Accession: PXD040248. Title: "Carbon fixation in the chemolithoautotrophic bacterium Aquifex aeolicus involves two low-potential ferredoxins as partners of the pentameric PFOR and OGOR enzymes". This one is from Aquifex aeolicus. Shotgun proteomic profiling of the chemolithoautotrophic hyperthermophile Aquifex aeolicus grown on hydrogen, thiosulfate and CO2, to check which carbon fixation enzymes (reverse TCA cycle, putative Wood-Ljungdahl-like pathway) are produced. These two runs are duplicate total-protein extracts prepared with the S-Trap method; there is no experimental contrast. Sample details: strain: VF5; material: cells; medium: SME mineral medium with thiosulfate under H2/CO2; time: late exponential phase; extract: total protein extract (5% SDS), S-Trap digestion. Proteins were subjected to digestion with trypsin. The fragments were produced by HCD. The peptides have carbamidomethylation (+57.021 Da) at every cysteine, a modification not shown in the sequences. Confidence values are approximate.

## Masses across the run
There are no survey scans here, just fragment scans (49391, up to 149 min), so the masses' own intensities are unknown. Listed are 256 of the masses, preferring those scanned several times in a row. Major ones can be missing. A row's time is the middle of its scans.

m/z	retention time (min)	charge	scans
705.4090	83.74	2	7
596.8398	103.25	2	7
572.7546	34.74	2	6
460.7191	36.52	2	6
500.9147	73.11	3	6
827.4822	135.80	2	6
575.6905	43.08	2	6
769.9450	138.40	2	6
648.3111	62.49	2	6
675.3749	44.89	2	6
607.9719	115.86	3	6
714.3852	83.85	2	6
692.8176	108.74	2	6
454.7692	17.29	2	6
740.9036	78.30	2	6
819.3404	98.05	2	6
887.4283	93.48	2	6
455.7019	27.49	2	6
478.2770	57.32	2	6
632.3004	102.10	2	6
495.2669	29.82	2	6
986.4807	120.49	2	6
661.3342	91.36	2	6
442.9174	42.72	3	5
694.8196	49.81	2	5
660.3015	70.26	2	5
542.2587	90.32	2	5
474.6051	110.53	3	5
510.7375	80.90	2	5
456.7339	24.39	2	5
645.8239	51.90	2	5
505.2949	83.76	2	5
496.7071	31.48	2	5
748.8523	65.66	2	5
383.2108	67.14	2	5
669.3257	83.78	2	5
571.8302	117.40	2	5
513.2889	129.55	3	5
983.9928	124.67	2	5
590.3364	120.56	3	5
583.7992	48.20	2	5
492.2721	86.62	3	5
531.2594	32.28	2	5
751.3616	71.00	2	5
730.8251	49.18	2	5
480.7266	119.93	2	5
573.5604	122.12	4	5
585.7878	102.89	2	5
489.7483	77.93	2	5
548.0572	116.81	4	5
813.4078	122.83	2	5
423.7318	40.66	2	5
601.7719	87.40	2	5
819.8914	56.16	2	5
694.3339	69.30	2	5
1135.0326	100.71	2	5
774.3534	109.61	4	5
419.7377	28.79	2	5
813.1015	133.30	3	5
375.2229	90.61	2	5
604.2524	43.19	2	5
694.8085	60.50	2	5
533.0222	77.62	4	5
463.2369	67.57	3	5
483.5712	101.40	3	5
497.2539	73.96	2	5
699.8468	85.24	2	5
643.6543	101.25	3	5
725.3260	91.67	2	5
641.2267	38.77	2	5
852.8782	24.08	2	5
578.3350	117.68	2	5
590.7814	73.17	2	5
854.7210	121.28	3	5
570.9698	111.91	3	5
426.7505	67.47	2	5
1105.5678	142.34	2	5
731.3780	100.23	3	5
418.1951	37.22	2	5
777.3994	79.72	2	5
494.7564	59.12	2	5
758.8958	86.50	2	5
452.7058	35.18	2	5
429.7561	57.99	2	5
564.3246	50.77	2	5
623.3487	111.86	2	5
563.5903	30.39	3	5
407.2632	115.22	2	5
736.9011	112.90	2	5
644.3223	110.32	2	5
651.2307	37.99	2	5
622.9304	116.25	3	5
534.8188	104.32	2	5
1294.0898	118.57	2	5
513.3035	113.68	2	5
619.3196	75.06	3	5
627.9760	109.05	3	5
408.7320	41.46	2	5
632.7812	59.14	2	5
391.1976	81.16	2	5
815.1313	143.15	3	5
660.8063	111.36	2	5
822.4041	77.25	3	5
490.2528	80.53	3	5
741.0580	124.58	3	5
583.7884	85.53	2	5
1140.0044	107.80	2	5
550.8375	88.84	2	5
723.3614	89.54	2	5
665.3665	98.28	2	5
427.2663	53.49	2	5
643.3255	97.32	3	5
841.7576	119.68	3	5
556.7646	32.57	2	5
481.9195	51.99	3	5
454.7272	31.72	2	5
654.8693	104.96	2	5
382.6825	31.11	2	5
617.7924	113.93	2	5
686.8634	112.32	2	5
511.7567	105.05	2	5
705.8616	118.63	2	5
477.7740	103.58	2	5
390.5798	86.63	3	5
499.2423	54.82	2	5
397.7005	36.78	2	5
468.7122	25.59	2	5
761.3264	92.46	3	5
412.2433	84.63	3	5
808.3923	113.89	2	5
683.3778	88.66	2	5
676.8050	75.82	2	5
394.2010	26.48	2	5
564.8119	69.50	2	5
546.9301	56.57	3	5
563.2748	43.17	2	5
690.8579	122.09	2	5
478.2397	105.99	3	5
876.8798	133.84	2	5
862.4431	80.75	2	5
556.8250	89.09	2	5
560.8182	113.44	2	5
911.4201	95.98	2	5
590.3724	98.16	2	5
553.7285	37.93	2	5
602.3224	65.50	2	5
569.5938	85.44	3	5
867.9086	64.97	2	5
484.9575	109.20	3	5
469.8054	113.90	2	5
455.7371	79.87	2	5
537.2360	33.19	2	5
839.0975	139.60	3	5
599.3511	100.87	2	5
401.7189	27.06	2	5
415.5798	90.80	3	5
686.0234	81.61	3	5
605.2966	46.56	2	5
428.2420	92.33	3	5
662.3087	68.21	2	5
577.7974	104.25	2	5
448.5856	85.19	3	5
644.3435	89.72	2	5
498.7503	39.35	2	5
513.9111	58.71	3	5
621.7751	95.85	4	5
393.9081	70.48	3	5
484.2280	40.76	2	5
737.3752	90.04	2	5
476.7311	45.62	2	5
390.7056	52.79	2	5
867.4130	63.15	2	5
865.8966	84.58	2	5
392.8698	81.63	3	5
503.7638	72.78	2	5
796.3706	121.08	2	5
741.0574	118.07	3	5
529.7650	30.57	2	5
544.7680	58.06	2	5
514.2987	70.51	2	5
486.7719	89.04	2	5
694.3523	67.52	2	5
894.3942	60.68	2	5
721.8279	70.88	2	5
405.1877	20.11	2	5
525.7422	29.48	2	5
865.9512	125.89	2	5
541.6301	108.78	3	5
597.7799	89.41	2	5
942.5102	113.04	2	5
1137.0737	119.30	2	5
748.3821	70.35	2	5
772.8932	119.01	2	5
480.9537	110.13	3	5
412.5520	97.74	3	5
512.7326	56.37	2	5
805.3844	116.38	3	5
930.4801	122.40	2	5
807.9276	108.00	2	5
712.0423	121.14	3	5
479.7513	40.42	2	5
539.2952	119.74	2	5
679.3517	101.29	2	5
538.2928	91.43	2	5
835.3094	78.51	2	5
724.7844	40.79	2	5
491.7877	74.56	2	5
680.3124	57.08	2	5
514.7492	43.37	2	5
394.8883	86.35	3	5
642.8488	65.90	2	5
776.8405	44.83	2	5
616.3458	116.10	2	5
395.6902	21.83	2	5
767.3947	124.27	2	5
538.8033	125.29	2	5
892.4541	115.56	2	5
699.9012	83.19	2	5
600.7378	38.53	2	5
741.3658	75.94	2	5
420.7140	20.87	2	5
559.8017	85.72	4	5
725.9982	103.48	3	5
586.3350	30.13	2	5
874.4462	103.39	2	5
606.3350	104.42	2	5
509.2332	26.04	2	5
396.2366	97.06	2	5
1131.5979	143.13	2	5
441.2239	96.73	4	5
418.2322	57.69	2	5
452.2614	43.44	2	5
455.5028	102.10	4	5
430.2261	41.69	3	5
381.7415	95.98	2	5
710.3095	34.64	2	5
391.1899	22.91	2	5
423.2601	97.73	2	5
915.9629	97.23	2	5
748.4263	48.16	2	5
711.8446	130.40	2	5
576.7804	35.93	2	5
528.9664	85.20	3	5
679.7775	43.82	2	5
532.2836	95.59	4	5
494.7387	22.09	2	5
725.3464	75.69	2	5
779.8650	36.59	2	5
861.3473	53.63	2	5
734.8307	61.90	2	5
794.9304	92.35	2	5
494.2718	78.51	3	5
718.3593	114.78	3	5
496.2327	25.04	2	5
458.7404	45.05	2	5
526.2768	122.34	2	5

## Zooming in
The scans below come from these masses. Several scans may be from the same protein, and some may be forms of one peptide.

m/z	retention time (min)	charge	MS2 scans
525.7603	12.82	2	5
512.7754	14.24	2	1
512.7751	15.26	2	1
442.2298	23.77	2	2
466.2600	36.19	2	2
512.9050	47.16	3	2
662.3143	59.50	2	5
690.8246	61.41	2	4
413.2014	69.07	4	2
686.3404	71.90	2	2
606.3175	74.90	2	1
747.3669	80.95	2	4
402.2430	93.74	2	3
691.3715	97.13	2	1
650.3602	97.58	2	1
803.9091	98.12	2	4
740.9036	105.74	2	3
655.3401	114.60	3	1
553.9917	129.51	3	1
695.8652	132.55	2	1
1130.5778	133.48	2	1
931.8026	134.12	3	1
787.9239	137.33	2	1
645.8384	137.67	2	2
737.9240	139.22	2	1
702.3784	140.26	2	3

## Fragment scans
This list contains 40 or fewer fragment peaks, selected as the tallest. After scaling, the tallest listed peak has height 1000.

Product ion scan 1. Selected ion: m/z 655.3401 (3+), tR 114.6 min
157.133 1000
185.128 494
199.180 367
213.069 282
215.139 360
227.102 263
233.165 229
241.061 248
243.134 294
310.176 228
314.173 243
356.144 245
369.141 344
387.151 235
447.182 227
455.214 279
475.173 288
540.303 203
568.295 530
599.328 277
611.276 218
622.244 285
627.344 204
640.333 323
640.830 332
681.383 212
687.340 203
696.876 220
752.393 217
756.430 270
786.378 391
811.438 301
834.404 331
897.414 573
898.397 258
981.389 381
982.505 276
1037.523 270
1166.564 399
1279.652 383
What each peak is: {"y5": 611.276, "y9": 1037.523, "y10 +E": 1166.564, "y11 +I": 1279.652, "y11(2+)": 640.333, "y12(2+) +I": 696.876, "b2 +AL": 185.128, "b3 +E": 314.173, "y13-NH3(2+)": 752.393, "a2": 157.133, "internal EEQ-H2O": 369.141, "internal EEQ": 387.151, "y11(2+)+i": 640.830}
Call: ALEEQIIEANLKGDYEK selected as M+1
How sure: 0.90

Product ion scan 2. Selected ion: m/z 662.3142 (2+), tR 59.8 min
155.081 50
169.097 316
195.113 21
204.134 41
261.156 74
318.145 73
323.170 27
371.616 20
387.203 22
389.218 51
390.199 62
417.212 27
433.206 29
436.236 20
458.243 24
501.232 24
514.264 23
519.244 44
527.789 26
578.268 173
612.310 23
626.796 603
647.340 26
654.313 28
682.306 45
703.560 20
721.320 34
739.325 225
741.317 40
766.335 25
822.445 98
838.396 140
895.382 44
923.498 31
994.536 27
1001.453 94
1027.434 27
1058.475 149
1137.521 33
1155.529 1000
What each peak is: {"y2 +GK": 204.134, "y3 +G": 261.156, "y4 +E": 390.199, "y5 +E": 519.244, "y6 +Y": 682.306, "y7 +G": 739.325, "y8 +V": 838.396, "y9 +Y": 1001.453, "y9(2+)": 501.232, "y10 +G": 1058.475, "y11 +P": 1155.529, "y11(2+)": 578.268, "y12(2+) +P": 626.796, "b2 +AP": 169.097, "b4 +PG": 323.170, "y7-H2O": 721.320, "y11-H2O": 1137.521, "internal PG": 155.081, "internal PP": 195.113, "internal PGY": 318.145, "internal PGYV": 417.212, "internal PPGYV": 514.264}
Call: APPGYVGYEEGGK
How sure: 0.99

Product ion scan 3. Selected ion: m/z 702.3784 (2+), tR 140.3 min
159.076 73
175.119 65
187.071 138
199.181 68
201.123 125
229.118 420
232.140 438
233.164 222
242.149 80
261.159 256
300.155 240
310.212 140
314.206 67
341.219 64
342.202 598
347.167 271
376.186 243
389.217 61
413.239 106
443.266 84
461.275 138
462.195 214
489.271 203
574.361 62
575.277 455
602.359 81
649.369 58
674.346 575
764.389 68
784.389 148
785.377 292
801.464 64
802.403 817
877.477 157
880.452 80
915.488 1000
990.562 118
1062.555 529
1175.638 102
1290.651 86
What each peak is: {"y1 +R": 175.119, "y2 +G": 232.140, "y3 +D": 347.167, "y4 +D": 462.195, "y5 +L": 575.277, "y6 +V": 674.346, "y7 +Q": 802.403, "y8 +L": 915.488, "y9 +F": 1062.555, "y10 +L": 1175.638, "b2 +LD": 229.118, "b3 +L": 342.202, "b4 +F": 489.271, "b5 +L": 602.359, "y7-H2O": 784.389, "y7-NH3": 785.377, "a2": 201.123, "a3": 314.206, "a4": 461.275, "a5": 574.361, "internal LF-CO": 233.164, "internal LQ": 242.149, "internal LF": 261.159, "internal LQV": 341.219, "internal DLF": 376.186, "internal FLQ": 389.217}
Call: LDLFLQVLDDGR
How sure: 0.99

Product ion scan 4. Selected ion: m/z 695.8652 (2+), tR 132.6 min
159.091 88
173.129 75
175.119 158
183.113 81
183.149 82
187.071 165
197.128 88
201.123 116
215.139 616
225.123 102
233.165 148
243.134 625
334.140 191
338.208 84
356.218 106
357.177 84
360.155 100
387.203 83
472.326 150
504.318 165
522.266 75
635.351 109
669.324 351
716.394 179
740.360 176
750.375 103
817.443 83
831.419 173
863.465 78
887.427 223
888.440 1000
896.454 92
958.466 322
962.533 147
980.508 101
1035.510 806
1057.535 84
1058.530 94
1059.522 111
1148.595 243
What each peak is: {"y1 +R": 175.119, "y4 +ALI": 472.326, "y6 +ED": 716.394, "y7 +D": 831.419, "y8 +G": 888.440, "y9 +F": 1035.510, "y10 +L": 1148.595, "b2 +EL": 243.134, "b3 +L": 356.218, "b2-H2O": 225.123, "b3-H2O": 338.208, "a2": 215.139, "internal DA": 187.071}
Call: ELLFGDEDALIR
How sure: 0.99

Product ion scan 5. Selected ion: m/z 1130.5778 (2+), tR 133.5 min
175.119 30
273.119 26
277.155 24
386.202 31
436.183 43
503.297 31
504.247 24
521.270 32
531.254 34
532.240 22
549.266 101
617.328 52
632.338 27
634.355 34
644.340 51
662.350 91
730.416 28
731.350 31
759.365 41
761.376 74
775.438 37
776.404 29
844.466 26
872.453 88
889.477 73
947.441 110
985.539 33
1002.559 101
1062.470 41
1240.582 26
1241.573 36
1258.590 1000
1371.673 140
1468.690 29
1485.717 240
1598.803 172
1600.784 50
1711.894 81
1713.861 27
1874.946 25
What each peak is: {"y1 +R": 175.119, "y4 +TLN": 503.297, "y5 +E": 632.338, "y6 +E": 761.376, "y8 +AD": 947.441, "y9 +D": 1062.470, "y11 +PV": 1258.590, "y12 +I": 1371.673, "y13 +N": 1485.717, "y14 +L": 1598.803, "y15 +L": 1711.894, "y16 +Y": 1874.946, "b4": 386.202, "b5 +Y": 549.266, "b6 +L": 662.350, "b7 +L": 775.438, "b8 +N": 889.477, "b9 +I": 1002.559, "y11-H2O": 1240.582, "y11-NH3": 1241.573, "y13-NH3": 1468.690, "b5-H2O": 531.254, "b5-NH3": 532.240, "b6-H2O": 644.340, "b8-NH3": 872.453, "b9-NH3": 985.539, "a5": 521.270, "a6": 634.355, "internal GSQ": 273.119, "internal YL": 277.155, "internal GSQY": 436.183}
Call: IGSQYLLNIPVDADEETLNR
How sure: 0.99

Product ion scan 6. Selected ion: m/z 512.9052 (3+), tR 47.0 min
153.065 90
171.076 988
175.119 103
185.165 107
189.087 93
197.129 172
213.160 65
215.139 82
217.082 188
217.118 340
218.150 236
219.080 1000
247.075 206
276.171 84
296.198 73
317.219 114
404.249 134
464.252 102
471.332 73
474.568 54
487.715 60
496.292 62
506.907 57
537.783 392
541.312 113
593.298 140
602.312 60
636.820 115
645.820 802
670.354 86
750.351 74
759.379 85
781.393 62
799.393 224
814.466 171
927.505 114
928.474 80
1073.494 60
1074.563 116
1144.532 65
What each peak is: {"y2 +AK": 218.150, "y3 +V": 317.219, "y4 +S": 404.249, "y5 +H": 541.312, "y6 +E": 670.354, "y7 +E": 799.393, "y8 +K": 927.505, "y8(2+)": 464.252, "y9 +F": 1074.563, "y9(2+)": 537.783, "y10(2+) +E": 602.312, "y11(2+) +S": 645.820, "b2 +DM": 247.075, "y7-H2O": 781.393, "y10-H2O(2+)": 593.298, "y11-H2O(2+)": 636.820, "a2": 219.080, "precursor-H2O(3+)": 506.907, "internal SE-CO": 189.087, "internal SE": 217.082, "internal FK": 276.171}
Call: DMSEFKEEHSVAK
How sure: 0.99

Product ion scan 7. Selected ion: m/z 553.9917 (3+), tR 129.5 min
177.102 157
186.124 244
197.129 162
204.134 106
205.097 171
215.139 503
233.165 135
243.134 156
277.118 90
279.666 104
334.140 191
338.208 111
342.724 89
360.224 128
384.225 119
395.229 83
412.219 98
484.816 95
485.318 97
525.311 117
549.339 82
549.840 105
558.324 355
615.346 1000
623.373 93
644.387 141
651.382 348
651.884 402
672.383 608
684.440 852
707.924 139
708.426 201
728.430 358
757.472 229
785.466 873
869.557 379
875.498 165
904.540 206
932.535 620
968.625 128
What each peak is: {"y2 +GK": 204.134, "y4 +GV": 360.224, "y6 +PT": 558.324, "y6(2+)": 279.666, "y7 +G": 615.346, "y8 +L": 728.430, "y9 +F": 875.498, "b5": 525.311, "b6 +F": 672.383, "b7 +L": 785.466, "b8 +F": 932.535, "y2-H2O": 186.124, "a6": 644.387, "a7": 757.472, "a8": 904.540, "internal PTGVG": 412.219}
Call: RPIASFLFLGPTGVGK
How sure: 0.99

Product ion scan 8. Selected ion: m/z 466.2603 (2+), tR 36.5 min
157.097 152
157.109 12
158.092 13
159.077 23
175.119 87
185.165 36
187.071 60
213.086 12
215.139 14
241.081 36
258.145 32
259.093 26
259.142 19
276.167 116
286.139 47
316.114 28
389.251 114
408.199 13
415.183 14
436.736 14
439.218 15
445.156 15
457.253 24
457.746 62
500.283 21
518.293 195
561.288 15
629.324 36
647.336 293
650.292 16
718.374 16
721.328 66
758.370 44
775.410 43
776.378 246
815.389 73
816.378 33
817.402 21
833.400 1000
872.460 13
What each peak is: {"y1 +R": 175.119, "y6": 775.410, "y1-H2O": 157.109, "y1-NH3": 158.092, "y6-NH3": 758.370, "precursor-H2O(2+)": 457.253, "precursor-NH3(2+)": 457.746}
Call: RPEFINR
How sure: 0.45

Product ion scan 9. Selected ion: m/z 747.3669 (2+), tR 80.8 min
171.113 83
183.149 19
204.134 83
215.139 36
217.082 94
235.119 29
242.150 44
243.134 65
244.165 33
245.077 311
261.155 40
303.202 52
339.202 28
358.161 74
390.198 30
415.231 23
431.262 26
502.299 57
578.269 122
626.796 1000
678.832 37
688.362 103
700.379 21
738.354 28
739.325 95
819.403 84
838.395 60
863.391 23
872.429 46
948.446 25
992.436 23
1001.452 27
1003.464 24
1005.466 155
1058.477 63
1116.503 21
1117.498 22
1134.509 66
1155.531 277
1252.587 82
Relative to scan 2, this peptide measures about 170.11 Da heavier. Shared peaks include that scan's y4, y7, y8, y9, y10, y11, y11(2+) and y12(2+). Moved by the same mass: that scan's b2 to 339.202 (b4 here).
What each peak is: {"y2 +GK": 204.134, "y3 +G": 261.155, "y4 +E": 390.198, "y7 +GYE": 739.325, "y8 +V": 838.395, "y9 +Y": 1001.452, "y10 +G": 1058.477, "y11 +P": 1155.531, "y11(2+)": 578.269, "y12 +P": 1252.587, "y12(2+)": 626.796, "b2 +IG": 171.113, "b3 +A": 242.150, "b4 +P": 339.202}
Call: IGAPPGYVGYEEGGK
How sure: 0.99

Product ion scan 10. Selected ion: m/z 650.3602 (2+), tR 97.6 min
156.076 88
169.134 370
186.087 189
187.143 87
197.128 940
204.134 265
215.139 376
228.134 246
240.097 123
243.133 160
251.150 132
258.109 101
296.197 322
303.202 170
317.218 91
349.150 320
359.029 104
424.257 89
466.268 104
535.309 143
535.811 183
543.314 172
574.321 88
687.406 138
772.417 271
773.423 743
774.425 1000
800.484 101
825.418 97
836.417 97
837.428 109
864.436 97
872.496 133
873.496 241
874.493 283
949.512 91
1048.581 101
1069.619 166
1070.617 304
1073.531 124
What each peak is: {"y5": 574.321, "y6 +I": 687.406, "y7 +I": 800.484, "b2 +LE": 243.133, "b7-H2O": 837.428, "a2": 215.139}
Call: LEEQIIEANLK
How sure: 0.75

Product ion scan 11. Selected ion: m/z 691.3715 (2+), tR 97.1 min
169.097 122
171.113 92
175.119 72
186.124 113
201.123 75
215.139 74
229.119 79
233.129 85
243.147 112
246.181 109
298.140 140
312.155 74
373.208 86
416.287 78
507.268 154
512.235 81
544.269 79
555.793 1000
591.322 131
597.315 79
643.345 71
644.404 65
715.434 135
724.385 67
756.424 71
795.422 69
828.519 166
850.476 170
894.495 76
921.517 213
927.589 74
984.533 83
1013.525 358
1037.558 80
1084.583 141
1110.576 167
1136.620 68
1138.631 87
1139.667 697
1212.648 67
What each peak is: {"y3 +PEK": 373.208, "y5 +GN": 544.269, "y6 +V": 643.345, "y7 +L": 756.424, "y9 +DI": 984.533, "y11 +EV": 1212.648, "b2 +PA": 169.097, "b3 +E": 298.140, "b5 +VD": 512.235, "b9": 894.495}
Call: PAEVDILVGNPEK selected as M+1
How sure: 0.90

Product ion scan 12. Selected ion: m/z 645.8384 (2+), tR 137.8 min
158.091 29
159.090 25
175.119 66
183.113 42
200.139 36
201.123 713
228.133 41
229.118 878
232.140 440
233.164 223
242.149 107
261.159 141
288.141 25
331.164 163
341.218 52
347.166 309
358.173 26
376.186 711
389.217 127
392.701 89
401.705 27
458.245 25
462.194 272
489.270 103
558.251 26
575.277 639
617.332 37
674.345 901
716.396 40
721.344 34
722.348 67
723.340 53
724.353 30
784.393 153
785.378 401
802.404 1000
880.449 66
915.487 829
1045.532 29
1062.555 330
Compared with scan 3, this peptide measures about 113.08 Da lighter. The peaks in common include scan 3's y2, y3, y4, y5, y6, y7, y8 and y9. Shifted by that mass: scan 3's b3 to 229.118 (b2 here), b4 to 376.186 (b3 here), b5 to 489.270 (b4 here).
What each peak is: {"y1 +R": 175.119, "y2 +G": 232.140, "y3 +D": 347.166, "y4 +D": 462.194, "y5 +L": 575.277, "y5(2+)": 288.141, "y6 +V": 674.345, "y7 +Q": 802.404, "y7(2+)": 401.705, "y8 +L": 915.487, "y8(2+)": 458.245, "y9 +F": 1062.555, "b2 +DL": 229.118, "b3 +F": 376.186, "b4 +L": 489.270, "b5 +Q": 617.332, "b6 +V": 716.396, "y1-NH3": 158.091, "y5-NH3": 558.251, "y7-H2O": 784.393, "y7-NH3": 785.378, "y7-H2O(2+)": 392.701, "y9-NH3": 1045.532, "b3-H2O": 358.173, "a2": 201.123, "internal QV-CO": 200.139, "internal QV": 228.133, "internal LF-CO": 233.164, "internal LQ": 242.149, "internal LF": 261.159, "internal LQV": 341.218, "internal FLQ": 389.217}
Call: DLFLQVLDDGR
How sure: 0.99

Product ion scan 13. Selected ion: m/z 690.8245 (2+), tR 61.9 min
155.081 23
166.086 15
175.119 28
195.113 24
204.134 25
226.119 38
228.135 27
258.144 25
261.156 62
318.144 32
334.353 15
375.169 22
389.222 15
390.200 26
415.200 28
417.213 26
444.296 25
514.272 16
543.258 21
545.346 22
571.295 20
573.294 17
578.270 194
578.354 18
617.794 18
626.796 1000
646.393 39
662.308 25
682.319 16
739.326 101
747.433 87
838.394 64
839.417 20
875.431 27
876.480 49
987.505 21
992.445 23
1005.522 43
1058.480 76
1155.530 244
Compared with scan 2, the neutral mass is about 57.02 Da heavier. Shared peaks include that scan's y3, y4, y7, y8, y10, y11, y11(2+) and y12(2+). Shifted by that mass: that scan's b2 to 226.119 (b3 here).
What each peak is: {"y2 +GK": 204.134, "y3 +G": 261.156, "y4 +E": 390.200, "y7 +GYE": 739.326, "y8 +V": 838.394, "y10 +GY": 1058.480, "y11 +P": 1155.530, "y11(2+)": 578.270, "y12(2+) +P": 626.796, "y13(2+) +A": 662.308, "b3 +GAP": 226.119, "b6 +PGY": 543.258, "y12-H2O(2+)": 617.794, "precursor-NH3(2+)": 682.319, "internal PG": 155.081, "internal PP": 195.113, "internal PGY": 318.144, "internal PPGY": 415.200, "internal PGYV": 417.213}
Call: GAPPGYVGYEEGGK
How sure: 0.99

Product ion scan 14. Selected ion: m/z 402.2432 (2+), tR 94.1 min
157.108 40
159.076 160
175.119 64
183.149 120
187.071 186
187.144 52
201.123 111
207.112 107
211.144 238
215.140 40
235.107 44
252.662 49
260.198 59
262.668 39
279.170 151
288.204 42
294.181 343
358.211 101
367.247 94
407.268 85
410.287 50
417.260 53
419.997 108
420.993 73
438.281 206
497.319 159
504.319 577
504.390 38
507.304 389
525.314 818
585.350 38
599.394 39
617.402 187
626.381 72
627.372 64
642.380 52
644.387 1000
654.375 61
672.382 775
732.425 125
What each peak is: {"y2 +FL": 279.170, "b3 +RPI": 367.247, "b4 +A": 438.281, "b5 +S": 525.314, "b6 +F": 672.382, "b5-H2O": 507.304, "b6-H2O": 654.375, "a4": 410.287, "a5": 497.319, "a6": 644.387}
Call: RPIASFL
How sure: 0.95

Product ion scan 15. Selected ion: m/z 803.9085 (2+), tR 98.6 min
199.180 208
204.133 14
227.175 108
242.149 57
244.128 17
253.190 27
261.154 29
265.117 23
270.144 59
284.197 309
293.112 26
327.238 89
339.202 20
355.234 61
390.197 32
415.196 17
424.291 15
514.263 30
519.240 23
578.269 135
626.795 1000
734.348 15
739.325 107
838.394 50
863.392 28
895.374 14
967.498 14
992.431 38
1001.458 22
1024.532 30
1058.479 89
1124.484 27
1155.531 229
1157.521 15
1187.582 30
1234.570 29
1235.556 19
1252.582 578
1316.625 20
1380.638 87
Against scan 9, this peptide measures about 113.08 Da heavier. Recurring here: scan 9's y7, y8, y9, y10, y11, y11(2+), y12 and y12(2+). Shifted by that mass: that scan's b2 to 284.197 (b3 here), b3 to 355.234 (b4 here).
What each peak is: {"y2 +GK": 204.133, "y3 +G": 261.154, "y4 +E": 390.197, "y5 +E": 519.240, "y7 +GY": 739.325, "y8 +V": 838.394, "y9 +Y": 1001.458, "y10 +G": 1058.479, "y11 +P": 1155.531, "y11(2+)": 578.269, "y12 +P": 1252.582, "y12(2+)": 626.795, "y14 +GA": 1380.638, "b2 +LI": 227.175, "b3 +G": 284.197, "b4 +A": 355.234, "y3-NH3": 244.128, "y12-H2O": 1234.570, "y12-NH3": 1235.556, "a2": 199.180, "a4": 327.238, "internal IGA": 242.149, "internal YE-CO": 265.117, "internal YE": 293.112, "internal IGAP": 339.202, "internal PPGY": 415.196, "internal PPGYV": 514.263}
Call: LIGAPPGYVGYEEGGK
How sure: 0.99

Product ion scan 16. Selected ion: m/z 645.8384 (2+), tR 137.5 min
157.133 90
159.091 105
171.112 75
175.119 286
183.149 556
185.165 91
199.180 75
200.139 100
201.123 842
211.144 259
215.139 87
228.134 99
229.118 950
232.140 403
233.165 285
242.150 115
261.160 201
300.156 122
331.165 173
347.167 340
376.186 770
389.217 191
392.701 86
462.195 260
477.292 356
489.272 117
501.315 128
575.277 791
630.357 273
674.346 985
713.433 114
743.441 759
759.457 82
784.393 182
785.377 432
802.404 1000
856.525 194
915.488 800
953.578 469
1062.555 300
Same precursor as scan 12 and at about the same time. Shared peaks include scan 12's y2, y3, y4, y5, y6, y7, y8 and y9.
What each peak is: {"y1 +R": 175.119, "y2 +G": 232.140, "y3 +D": 347.167, "y4 +D": 462.195, "y5 +L": 575.277, "y6 +V": 674.346, "y7 +Q": 802.404, "y8 +L": 915.488, "y9 +F": 1062.555, "b2 +DL": 229.118, "b3 +F": 376.186, "b4 +L": 489.272, "y7-H2O": 784.393, "y7-NH3": 785.377, "y7-H2O(2+)": 392.701, "a2": 201.123, "internal QV-CO": 200.139, "internal QV": 228.134, "internal LF-CO": 233.165, "internal LQ": 242.150, "internal LF": 261.160, "internal FLQ": 389.217}
Call: DLFLQVLDDGR
How sure: 0.99

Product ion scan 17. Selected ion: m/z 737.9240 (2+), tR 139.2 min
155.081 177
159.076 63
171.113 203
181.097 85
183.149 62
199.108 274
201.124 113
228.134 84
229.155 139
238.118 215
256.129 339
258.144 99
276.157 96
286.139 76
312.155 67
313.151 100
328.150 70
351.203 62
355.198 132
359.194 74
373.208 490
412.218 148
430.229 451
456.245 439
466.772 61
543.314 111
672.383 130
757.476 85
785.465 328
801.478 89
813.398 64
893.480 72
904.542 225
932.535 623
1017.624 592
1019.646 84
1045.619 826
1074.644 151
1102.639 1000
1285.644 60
Compared with scan 7, the neutral mass is about 185.12 Da lighter. Recurring here: that scan's b6, b7 and b8. Shifted by that mass: that scan's y6 to 373.208 (y4 here), y7 to 430.229 (y5 here), y8 to 543.314 (y6 here).
What each peak is: {"y3 +TGV": 276.157, "y4 +P": 373.208, "y5 +G": 430.229, "y6 +L": 543.314, "b6": 672.383, "b7 +L": 785.465, "b8 +F": 932.535, "b8(2+)": 466.772, "b9 +L": 1045.619, "b10 +G": 1102.639, "y3-H2O": 258.144, "y4-H2O": 355.198, "y5-H2O": 412.218, "a7": 757.476, "a8": 904.542, "a9": 1017.624, "a10": 1074.644, "internal GP": 155.081, "internal AS": 159.076, "internal LG": 171.113, "internal PT-H2O": 181.097, "internal PT": 199.108, "internal GPT-H2O": 238.118, "internal GPT": 256.129, "internal GPTG": 313.151}
Call: RPIASFLFLGPTGV
How sure: 0.90

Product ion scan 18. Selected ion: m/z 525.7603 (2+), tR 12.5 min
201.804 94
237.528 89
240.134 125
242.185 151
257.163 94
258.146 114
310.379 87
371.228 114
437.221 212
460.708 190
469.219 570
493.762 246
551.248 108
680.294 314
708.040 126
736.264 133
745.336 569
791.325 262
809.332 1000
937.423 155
What each peak is: {"y4": 551.248, "y5 +E": 680.294, "y6 +E": 809.332, "y7 +K": 937.423, "y7(2+)": 469.219, "b2 +LK": 242.185, "b3 +E": 371.228, "y2-NH3": 258.146, "y6-CH4SO": 745.336, "y6-H2O": 791.325, "y7-CH4SO(2+)": 437.221, "y7-NH3(2+)": 460.708, "precursor-CH4SO(2+)": 493.762}
Call: LKEEEM(ox)QK
How sure: 0.99

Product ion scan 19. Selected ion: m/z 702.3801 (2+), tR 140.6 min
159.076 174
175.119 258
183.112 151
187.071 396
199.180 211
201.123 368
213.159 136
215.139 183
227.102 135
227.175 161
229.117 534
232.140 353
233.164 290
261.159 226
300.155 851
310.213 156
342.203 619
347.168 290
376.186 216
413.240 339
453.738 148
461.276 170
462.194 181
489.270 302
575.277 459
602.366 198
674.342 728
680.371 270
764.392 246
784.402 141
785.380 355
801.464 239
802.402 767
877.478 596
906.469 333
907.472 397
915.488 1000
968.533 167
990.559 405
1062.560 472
The same precursor as scan 3 and at about the same time. The peaks in common include that scan's y2, y3, y4, y5, y6, y7, y8 and y9.
What each peak is: {"y1 +R": 175.119, "y2 +G": 232.140, "y3 +D": 347.168, "y4 +D": 462.194, "y5 +L": 575.277, "y6 +V": 674.342, "y7 +Q": 802.402, "y8 +L": 915.488, "y9 +F": 1062.560, "b2 +LD": 229.117, "b3 +L": 342.203, "b4 +F": 489.270, "y7-H2O": 784.402, "y7-NH3": 785.380, "a2": 201.123, "a4": 461.276, "internal VL": 213.159, "internal LF-CO": 233.164, "internal LF": 261.159, "internal DLF": 376.186}
Call: LDLFLQVLDDGR
How sure: 0.99

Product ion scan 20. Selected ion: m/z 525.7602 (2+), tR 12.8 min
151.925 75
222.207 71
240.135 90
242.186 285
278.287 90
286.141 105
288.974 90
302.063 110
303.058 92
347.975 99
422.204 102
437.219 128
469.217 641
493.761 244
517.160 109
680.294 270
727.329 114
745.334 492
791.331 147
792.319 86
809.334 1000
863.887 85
Same precursor as scan 18 and at about the same time. Recurring here: scan 18's b2, y5, y6 and y7(2+).
What each peak is: {"y3 +M(ox)QK": 422.204, "y5 +EE": 680.294, "y6 +E": 809.334, "y7(2+) +K": 469.217, "b2 +LK": 242.186, "y6-CH4SO": 745.334, "y6-H2O": 791.331, "y7-CH4SO(2+)": 437.219, "precursor-CH4SO(2+)": 493.761}
Call: LKEEEM(ox)QK
How sure: 0.99

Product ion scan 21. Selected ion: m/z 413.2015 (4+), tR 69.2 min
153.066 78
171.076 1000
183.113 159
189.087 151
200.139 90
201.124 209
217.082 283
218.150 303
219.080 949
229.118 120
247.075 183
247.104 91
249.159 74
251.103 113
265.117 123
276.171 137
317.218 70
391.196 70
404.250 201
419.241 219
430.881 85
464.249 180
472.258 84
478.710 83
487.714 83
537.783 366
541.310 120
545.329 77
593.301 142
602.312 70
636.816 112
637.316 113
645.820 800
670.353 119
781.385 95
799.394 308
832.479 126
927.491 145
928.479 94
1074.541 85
Compared with scan 6, the neutral mass is about 113.08 Da heavier. Shared peaks include scan 6's y4, y5, y6, y7, y8, y8(2+), y9(2+) and y11(2+).
What each peak is: {"y2 +AK": 218.150, "y3 +V": 317.218, "y4 +S": 404.250, "y5 +H": 541.310, "y6 +E": 670.353, "y7 +E": 799.394, "y8 +K": 927.491, "y8(2+)": 464.249, "y9(2+) +F": 537.783, "y11(2+) +SE": 645.820, "y11(3+)": 430.881, "b2 +LD": 229.118, "y2-H2O": 200.139, "y7-H2O": 781.385, "y7-H2O(2+)": 391.196, "y10-H2O(2+)": 593.301, "y11-H2O(2+)": 636.816, "a2": 201.124, "internal SE-CO": 189.087, "internal SE": 217.082, "internal MS": 219.080, "internal DM": 247.075, "internal FK": 276.171, "y11-H2O(2+)+i": 637.316}
Call: LDMSEFKEEHSVAK
How sure: 0.99

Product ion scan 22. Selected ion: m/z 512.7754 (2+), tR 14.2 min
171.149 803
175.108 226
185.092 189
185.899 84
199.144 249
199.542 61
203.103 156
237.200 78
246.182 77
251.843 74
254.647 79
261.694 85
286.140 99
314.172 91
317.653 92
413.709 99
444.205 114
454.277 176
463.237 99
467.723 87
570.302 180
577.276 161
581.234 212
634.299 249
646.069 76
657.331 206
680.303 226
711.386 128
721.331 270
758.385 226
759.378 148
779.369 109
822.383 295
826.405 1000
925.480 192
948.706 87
What each peak is: {"y2 +VK": 246.182, "y4 +HA": 454.277, "y6 +QE": 711.386, "y7 +D": 826.405, "y7(2+)": 413.709, "y8 +V": 925.480, "y8(2+)": 463.237, "b2 +VV": 199.144, "b3 +D": 314.172, "b7": 779.369, "a2": 171.149}
Call: VVDQEHAVK
How sure: 0.99

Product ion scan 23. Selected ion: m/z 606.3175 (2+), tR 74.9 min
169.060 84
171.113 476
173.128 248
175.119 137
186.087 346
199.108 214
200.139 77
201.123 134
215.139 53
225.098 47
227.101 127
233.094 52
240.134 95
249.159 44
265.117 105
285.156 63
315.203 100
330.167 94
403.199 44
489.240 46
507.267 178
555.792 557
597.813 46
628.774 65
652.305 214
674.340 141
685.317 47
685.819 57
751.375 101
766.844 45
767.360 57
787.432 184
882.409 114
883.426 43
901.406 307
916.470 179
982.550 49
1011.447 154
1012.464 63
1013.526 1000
What each peak is: {"y1 +R": 175.119, "y5": 674.340, "y6 +I": 787.432, "y7 +E": 916.470, "y8 +P": 1013.526, "y8(2+)": 507.267, "y9(2+) +P": 555.792, "b2 +TP": 199.108, "a2": 171.113, "precursor-NH3(2+)": 597.813, "internal PE": 227.101}
Call: TPPEIQEIER
How sure: 0.99

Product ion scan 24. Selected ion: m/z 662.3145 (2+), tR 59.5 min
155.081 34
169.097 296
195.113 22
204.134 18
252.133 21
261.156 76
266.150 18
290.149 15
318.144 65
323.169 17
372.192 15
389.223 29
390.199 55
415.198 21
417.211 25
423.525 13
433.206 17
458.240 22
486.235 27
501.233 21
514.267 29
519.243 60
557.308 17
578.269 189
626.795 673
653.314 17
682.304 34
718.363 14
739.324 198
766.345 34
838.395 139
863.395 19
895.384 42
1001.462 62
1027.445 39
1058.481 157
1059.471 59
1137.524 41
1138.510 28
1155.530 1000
Same precursor as scan 2 and at about the same time. The peaks in common include scan 2's y7, y8, y9, y9(2+), y10, y11, y11(2+) and y12(2+).
What each peak is: {"y2 +GK": 204.134, "y3 +G": 261.156, "y4 +E": 390.199, "y5 +E": 519.243, "y6 +Y": 682.304, "y7 +G": 739.324, "y8 +V": 838.395, "y9 +Y": 1001.462, "y9(2+)": 501.233, "y10 +G": 1058.481, "y11 +P": 1155.530, "y11(2+)": 578.269, "y12(2+) +P": 626.795, "b2 +AP": 169.097, "b3 +P": 266.150, "b4 +G": 323.169, "b5 +Y": 486.235, "y4-H2O": 372.192, "y11-H2O": 1137.524, "y11-NH3": 1138.510, "a5": 458.240, "precursor-H2O(2+)": 653.314, "internal PG": 155.081, "internal PP": 195.113, "internal PPG": 252.133, "internal PGY": 318.144, "internal PPGY": 415.198, "internal PGYV": 417.211, "internal PPGYV": 514.267}
Call: APPGYVGYEEGGK
How sure: 0.99

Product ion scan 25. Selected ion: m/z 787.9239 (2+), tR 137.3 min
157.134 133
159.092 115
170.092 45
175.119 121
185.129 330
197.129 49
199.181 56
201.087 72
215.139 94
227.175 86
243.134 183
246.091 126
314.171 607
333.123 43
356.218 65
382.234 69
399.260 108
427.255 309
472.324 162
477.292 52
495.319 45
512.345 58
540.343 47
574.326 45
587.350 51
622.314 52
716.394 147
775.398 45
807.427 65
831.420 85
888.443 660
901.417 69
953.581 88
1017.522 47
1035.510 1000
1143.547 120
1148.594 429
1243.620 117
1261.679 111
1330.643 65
Against scan 4, this peptide measures about 184.12 Da heavier. Recurring here: that scan's y1, y4, y6, y7, y8, y9 and y10. Moved by the same mass: that scan's b2 to 427.255 (b4 here), b3 to 540.343 (b5 here).
What each peak is: {"y1 +R": 175.119, "y4 +ALI": 472.324, "y5 +D": 587.350, "y6 +E": 716.394, "y7 +D": 831.420, "y8 +G": 888.443, "y9 +F": 1035.510, "y10 +L": 1148.594, "y11 +L": 1261.679, "b2 +LA": 185.129, "b3 +E": 314.171, "b4 +L": 427.255, "b5 +L": 540.343, "a2": 157.134, "a4": 399.260, "a5": 512.345, "internal LL-CO": 199.181, "internal AE": 201.087, "internal EL-CO": 215.139, "internal LL": 227.175, "internal EL": 243.134, "internal ELL": 356.218}
Call: LAELLFGDEDALIR
How sure: 0.99

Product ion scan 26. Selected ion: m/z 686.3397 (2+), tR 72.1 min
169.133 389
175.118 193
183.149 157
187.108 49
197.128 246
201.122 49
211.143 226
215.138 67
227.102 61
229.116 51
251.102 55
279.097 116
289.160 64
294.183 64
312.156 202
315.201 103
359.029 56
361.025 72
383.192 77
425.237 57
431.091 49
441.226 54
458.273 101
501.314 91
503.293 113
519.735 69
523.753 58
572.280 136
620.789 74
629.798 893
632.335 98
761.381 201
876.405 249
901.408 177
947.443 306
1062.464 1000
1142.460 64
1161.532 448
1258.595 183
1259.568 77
Relative to scan 5, this peptide measures about 888.48 Da lighter. Shared peaks include that scan's y1, y4, y5, y6, y8, y9 and y11.
What each peak is: {"y1 +R": 175.118, "y2 +N": 289.160, "y4 +TL": 503.293, "y5 +E": 632.335, "y6 +E": 761.381, "y7 +D": 876.405, "y8 +A": 947.443, "y9 +D": 1062.464, "y10 +V": 1161.532, "y11 +P": 1258.595, "y11(2+)": 629.798, "b2 +IP": 211.143, "b4 +VD": 425.237, "y11-H2O(2+)": 620.789, "a2": 183.149, "internal PV-CO": 169.133, "internal PV": 197.128, "internal TL": 215.138, "internal PVD": 312.156, "internal PVDA": 383.192}
Call: IPVDADEETLNR
How sure: 0.99

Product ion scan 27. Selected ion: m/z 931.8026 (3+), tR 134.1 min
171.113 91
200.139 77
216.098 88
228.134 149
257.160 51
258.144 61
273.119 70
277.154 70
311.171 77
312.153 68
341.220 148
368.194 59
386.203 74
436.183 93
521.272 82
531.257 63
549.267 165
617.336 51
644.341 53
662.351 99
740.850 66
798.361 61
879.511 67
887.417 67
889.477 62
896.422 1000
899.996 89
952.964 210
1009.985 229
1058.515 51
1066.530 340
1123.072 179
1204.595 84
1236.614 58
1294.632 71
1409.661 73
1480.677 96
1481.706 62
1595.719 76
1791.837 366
Relative to scan 5, this peptide measures about 533.24 Da heavier. The peaks in common include that scan's b4, b5, b6 and b8. Moved by the same mass: scan 5's y6 to 1294.632 (y10 here), y8 to 1480.677 (y12 here), y9 to 1595.719 (y13 here), y11 to 1791.837 (y15 here).
What each peak is: {"y10": 1294.632, "y11 +D": 1409.661, "y12 +A": 1480.677, "y12(2+)": 740.850, "y13 +D": 1595.719, "y13(2+)": 798.361, "y15 +PV": 1791.837, "y15(2+)": 896.422, "y16(2+) +I": 952.964, "y17(2+) +N": 1009.985, "y18(2+) +L": 1066.530, "y19(2+) +L": 1123.072, "y20(2+) +Y": 1204.595, "b2 +IG": 171.113, "b3 +S": 258.144, "b4 +Q": 386.203, "b5 +Y": 549.267, "b6 +L": 662.351, "b8 +LN": 889.477, "y15-H2O(2+)": 887.417, "b4-H2O": 368.194, "b5-H2O": 531.257, "b6-H2O": 644.341, "a5": 521.272, "internal LN-CO": 200.139, "internal SQ": 216.098, "internal LN": 228.134, "internal GSQ": 273.119, "internal YL": 277.154, "internal PVD": 312.153, "internal LLN": 341.220, "internal GSQY": 436.183}
Call: IGSQYLLNIPVDADEETLNREFEK
How sure: 0.99

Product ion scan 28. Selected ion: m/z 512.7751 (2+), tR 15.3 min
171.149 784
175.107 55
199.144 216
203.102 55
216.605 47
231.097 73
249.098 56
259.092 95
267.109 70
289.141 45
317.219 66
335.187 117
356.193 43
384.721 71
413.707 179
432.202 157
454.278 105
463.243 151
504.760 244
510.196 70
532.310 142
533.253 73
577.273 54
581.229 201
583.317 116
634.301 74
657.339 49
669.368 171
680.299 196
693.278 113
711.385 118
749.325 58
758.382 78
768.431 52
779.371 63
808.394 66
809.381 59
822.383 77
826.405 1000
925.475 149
The same precursor as scan 22. Shared peaks include scan 22's b2, b7, y4, y6, y7, y7(2+), y8 and y8(2+).
What each peak is: {"y3 +AVK": 317.219, "y4 +H": 454.278, "y5 +E": 583.317, "y6 +Q": 711.385, "y6(2+)": 356.193, "y7 +D": 826.405, "y7(2+)": 413.707, "y8 +V": 925.475, "y8(2+)": 463.243, "b2 +VV": 199.144, "b7": 779.371, "y7-H2O": 808.394, "y7-NH3": 809.381, "a2": 171.149, "internal EH-H2O": 249.098, "internal EH": 267.109, "internal DQEH": 510.196}
Call: VVDQEHAVK
How sure: 0.99

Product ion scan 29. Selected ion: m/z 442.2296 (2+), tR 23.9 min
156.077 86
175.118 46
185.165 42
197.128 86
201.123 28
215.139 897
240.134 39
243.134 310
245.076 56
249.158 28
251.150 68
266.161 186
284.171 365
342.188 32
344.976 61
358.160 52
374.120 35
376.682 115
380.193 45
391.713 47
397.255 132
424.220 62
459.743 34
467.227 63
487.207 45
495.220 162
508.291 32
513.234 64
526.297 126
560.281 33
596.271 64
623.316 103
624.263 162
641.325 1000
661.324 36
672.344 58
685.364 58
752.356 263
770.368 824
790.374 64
What each peak is: {"y2 +HK": 284.171, "y3 +L": 397.255, "y4 +E": 526.297, "y5 +D": 641.325, "y6 +E": 770.368, "b2 +LE": 243.134, "b3 +D": 358.160, "b4 +E": 487.207, "y2-H2O": 266.161, "y4-H2O": 508.291, "y5-H2O": 623.316, "y6-H2O": 752.356, "y6-H2O(2+)": 376.682, "a2": 215.139, "internal ED": 245.076, "internal LH": 251.150, "internal EDE": 374.120, "internal ELH": 380.193, "internal DELH": 495.220}
Call: LEDELHK
How sure: 0.99

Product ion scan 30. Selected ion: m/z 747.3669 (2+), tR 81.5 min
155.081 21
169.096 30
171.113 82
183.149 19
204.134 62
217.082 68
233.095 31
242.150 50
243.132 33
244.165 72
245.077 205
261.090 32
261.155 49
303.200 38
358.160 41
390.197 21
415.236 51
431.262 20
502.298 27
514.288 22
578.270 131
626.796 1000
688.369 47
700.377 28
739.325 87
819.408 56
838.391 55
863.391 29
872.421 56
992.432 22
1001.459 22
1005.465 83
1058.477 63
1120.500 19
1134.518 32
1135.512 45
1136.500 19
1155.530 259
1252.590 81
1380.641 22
The same precursor as scan 9. Shared peaks include scan 9's y7, y8, y9, y10, y11, y11(2+), y12 and y12(2+).
What each peak is: {"y2 +GK": 204.134, "y3 +G": 261.155, "y4 +E": 390.197, "y7 +GYE": 739.325, "y8 +V": 838.391, "y9 +Y": 1001.459, "y10 +G": 1058.477, "y11 +P": 1155.530, "y11(2+)": 578.270, "y12 +P": 1252.590, "y12(2+)": 626.796, "y14 +GA": 1380.641, "b2 +IG": 171.113, "b3 +A": 242.150, "internal PG": 155.081, "internal AP": 169.096}
Call: IGAPPGYVGYEEGGK
How sure: 0.99

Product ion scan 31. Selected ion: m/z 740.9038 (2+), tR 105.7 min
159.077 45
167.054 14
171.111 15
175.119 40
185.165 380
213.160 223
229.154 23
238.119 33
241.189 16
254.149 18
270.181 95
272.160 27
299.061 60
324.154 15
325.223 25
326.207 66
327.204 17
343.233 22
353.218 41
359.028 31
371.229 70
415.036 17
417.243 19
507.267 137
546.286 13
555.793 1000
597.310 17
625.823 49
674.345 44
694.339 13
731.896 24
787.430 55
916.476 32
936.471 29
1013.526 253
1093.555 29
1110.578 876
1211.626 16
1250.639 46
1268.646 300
Compared with scan 23, the neutral mass is about 269.17 Da heavier. Recurring here: that scan's y1, y5, y6, y7, y8, y8(2+) and y9(2+).
What each peak is: {"y1 +R": 175.119, "y3 +IE": 417.243, "y4 +E": 546.286, "y5 +Q": 674.345, "y6 +I": 787.430, "y7 +E": 916.476, "y8 +P": 1013.526, "y8(2+)": 507.267, "y9 +P": 1110.578, "y9(2+)": 555.793, "y10 +T": 1211.626, "y11 +G": 1268.646, "b2 +VI": 213.160, "b3 +G": 270.181, "b4 +T": 371.229, "y9-NH3": 1093.555, "y10-H2O(2+)": 597.310, "y11-H2O": 1250.639, "y11-H2O(2+)": 625.823, "b4-H2O": 353.218, "a2": 185.165, "a4": 343.233, "precursor-H2O(2+)": 731.896, "internal GT": 159.077, "internal IG": 171.111, "internal IGT-H2O": 254.149, "internal IGT": 272.160, "internal PPE": 324.154, "internal PPEIQE": 694.339}
Call: VIGTPPEIQEIER
How sure: 0.99

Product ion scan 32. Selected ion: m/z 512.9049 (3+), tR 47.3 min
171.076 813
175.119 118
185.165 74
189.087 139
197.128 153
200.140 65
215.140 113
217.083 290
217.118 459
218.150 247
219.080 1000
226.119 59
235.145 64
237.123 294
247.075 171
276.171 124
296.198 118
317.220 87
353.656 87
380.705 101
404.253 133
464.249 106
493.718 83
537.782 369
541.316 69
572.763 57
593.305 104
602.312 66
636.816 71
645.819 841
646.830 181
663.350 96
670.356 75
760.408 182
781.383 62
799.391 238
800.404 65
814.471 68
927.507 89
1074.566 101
The same precursor as scan 6 and at about the same time. Recurring here: that scan's y6, y7, y8, y8(2+), y9, y9(2+), y10(2+) and y11(2+).
What each peak is: {"y2 +AK": 218.150, "y3 +V": 317.220, "y4 +S": 404.253, "y5 +H": 541.316, "y6 +E": 670.356, "y7 +E": 799.391, "y8 +K": 927.507, "y8(2+)": 464.249, "y9 +F": 1074.566, "y9(2+)": 537.782, "y10(2+) +E": 602.312, "y11(2+) +S": 645.819, "b2 +DM": 247.075, "y2-H2O": 200.140, "y7-H2O": 781.383, "y10-H2O(2+)": 593.305, "y11-H2O(2+)": 636.816, "a2": 219.080, "internal SE-CO": 189.087, "internal SE": 217.083, "internal FK": 276.171}
Call: DMSEFKEEHSVAK
How sure: 0.99

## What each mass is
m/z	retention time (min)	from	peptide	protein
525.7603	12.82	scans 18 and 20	LKEEEM(ox)QK	clpB
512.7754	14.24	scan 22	VVDQEHAVK	clpB
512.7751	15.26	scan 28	VVDQEHAVK	clpB
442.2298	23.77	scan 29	LEDELHK	clpB
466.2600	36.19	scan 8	RPEFINR (only a guess)	clpB, if the peptide is right
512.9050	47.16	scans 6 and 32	DMSEFKEEHSVAK	clpB
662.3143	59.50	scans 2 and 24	APPGYVGYEEGGK	clpB
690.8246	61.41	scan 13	GAPPGYVGYEEGGK	clpB
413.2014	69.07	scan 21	LDMSEFKEEHSVAK	clpB
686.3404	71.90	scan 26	IPVDADEETLNR	clpB
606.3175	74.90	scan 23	TPPEIQEIER	clpB
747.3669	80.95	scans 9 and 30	IGAPPGYVGYEEGGK	clpB
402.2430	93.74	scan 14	RPIASFL	clpB
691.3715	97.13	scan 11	PAEVDILVGNPEK selected as M+1	rfbD
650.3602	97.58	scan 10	LEEQIIEANLK (uncertain)	clpB, if the peptide is right
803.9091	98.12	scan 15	LIGAPPGYVGYEEGGK	clpB
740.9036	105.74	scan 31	VIGTPPEIQEIER	clpB
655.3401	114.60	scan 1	ALEEQIIEANLKGDYEK selected as M+1	clpB
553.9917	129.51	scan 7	RPIASFLFLGPTGVGK	clpB
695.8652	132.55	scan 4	ELLFGDEDALIR	clpB
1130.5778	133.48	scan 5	IGSQYLLNIPVDADEETLNR	clpB
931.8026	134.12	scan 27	IGSQYLLNIPVDADEETLNREFEK	clpB
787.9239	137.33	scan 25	LAELLFGDEDALIR	clpB
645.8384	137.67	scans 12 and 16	DLFLQVLDDGR	clpB
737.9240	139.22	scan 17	RPIASFLFLGPTGV	clpB
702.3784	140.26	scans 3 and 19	LDLFLQVLDDGR	clpB

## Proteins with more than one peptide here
- Scans 1, 2, 3, 4, 5, 6, 7, 9, 12, 13, 14, 15, 16, 17, 18, 19, 20, 21, 22, 23, 24, 25, 26, 27, 28, 29, 30, 31 and 32: 22 peptides of Chaperone protein ClpB (clpB, O67588). These scans cover residues 538-550, 554-570, 672-679, 683-689, 691-699, 717-732, 739-782, 808-819 and 841-864 of its 1006 residues. Scans 8 and 10 may belong here too.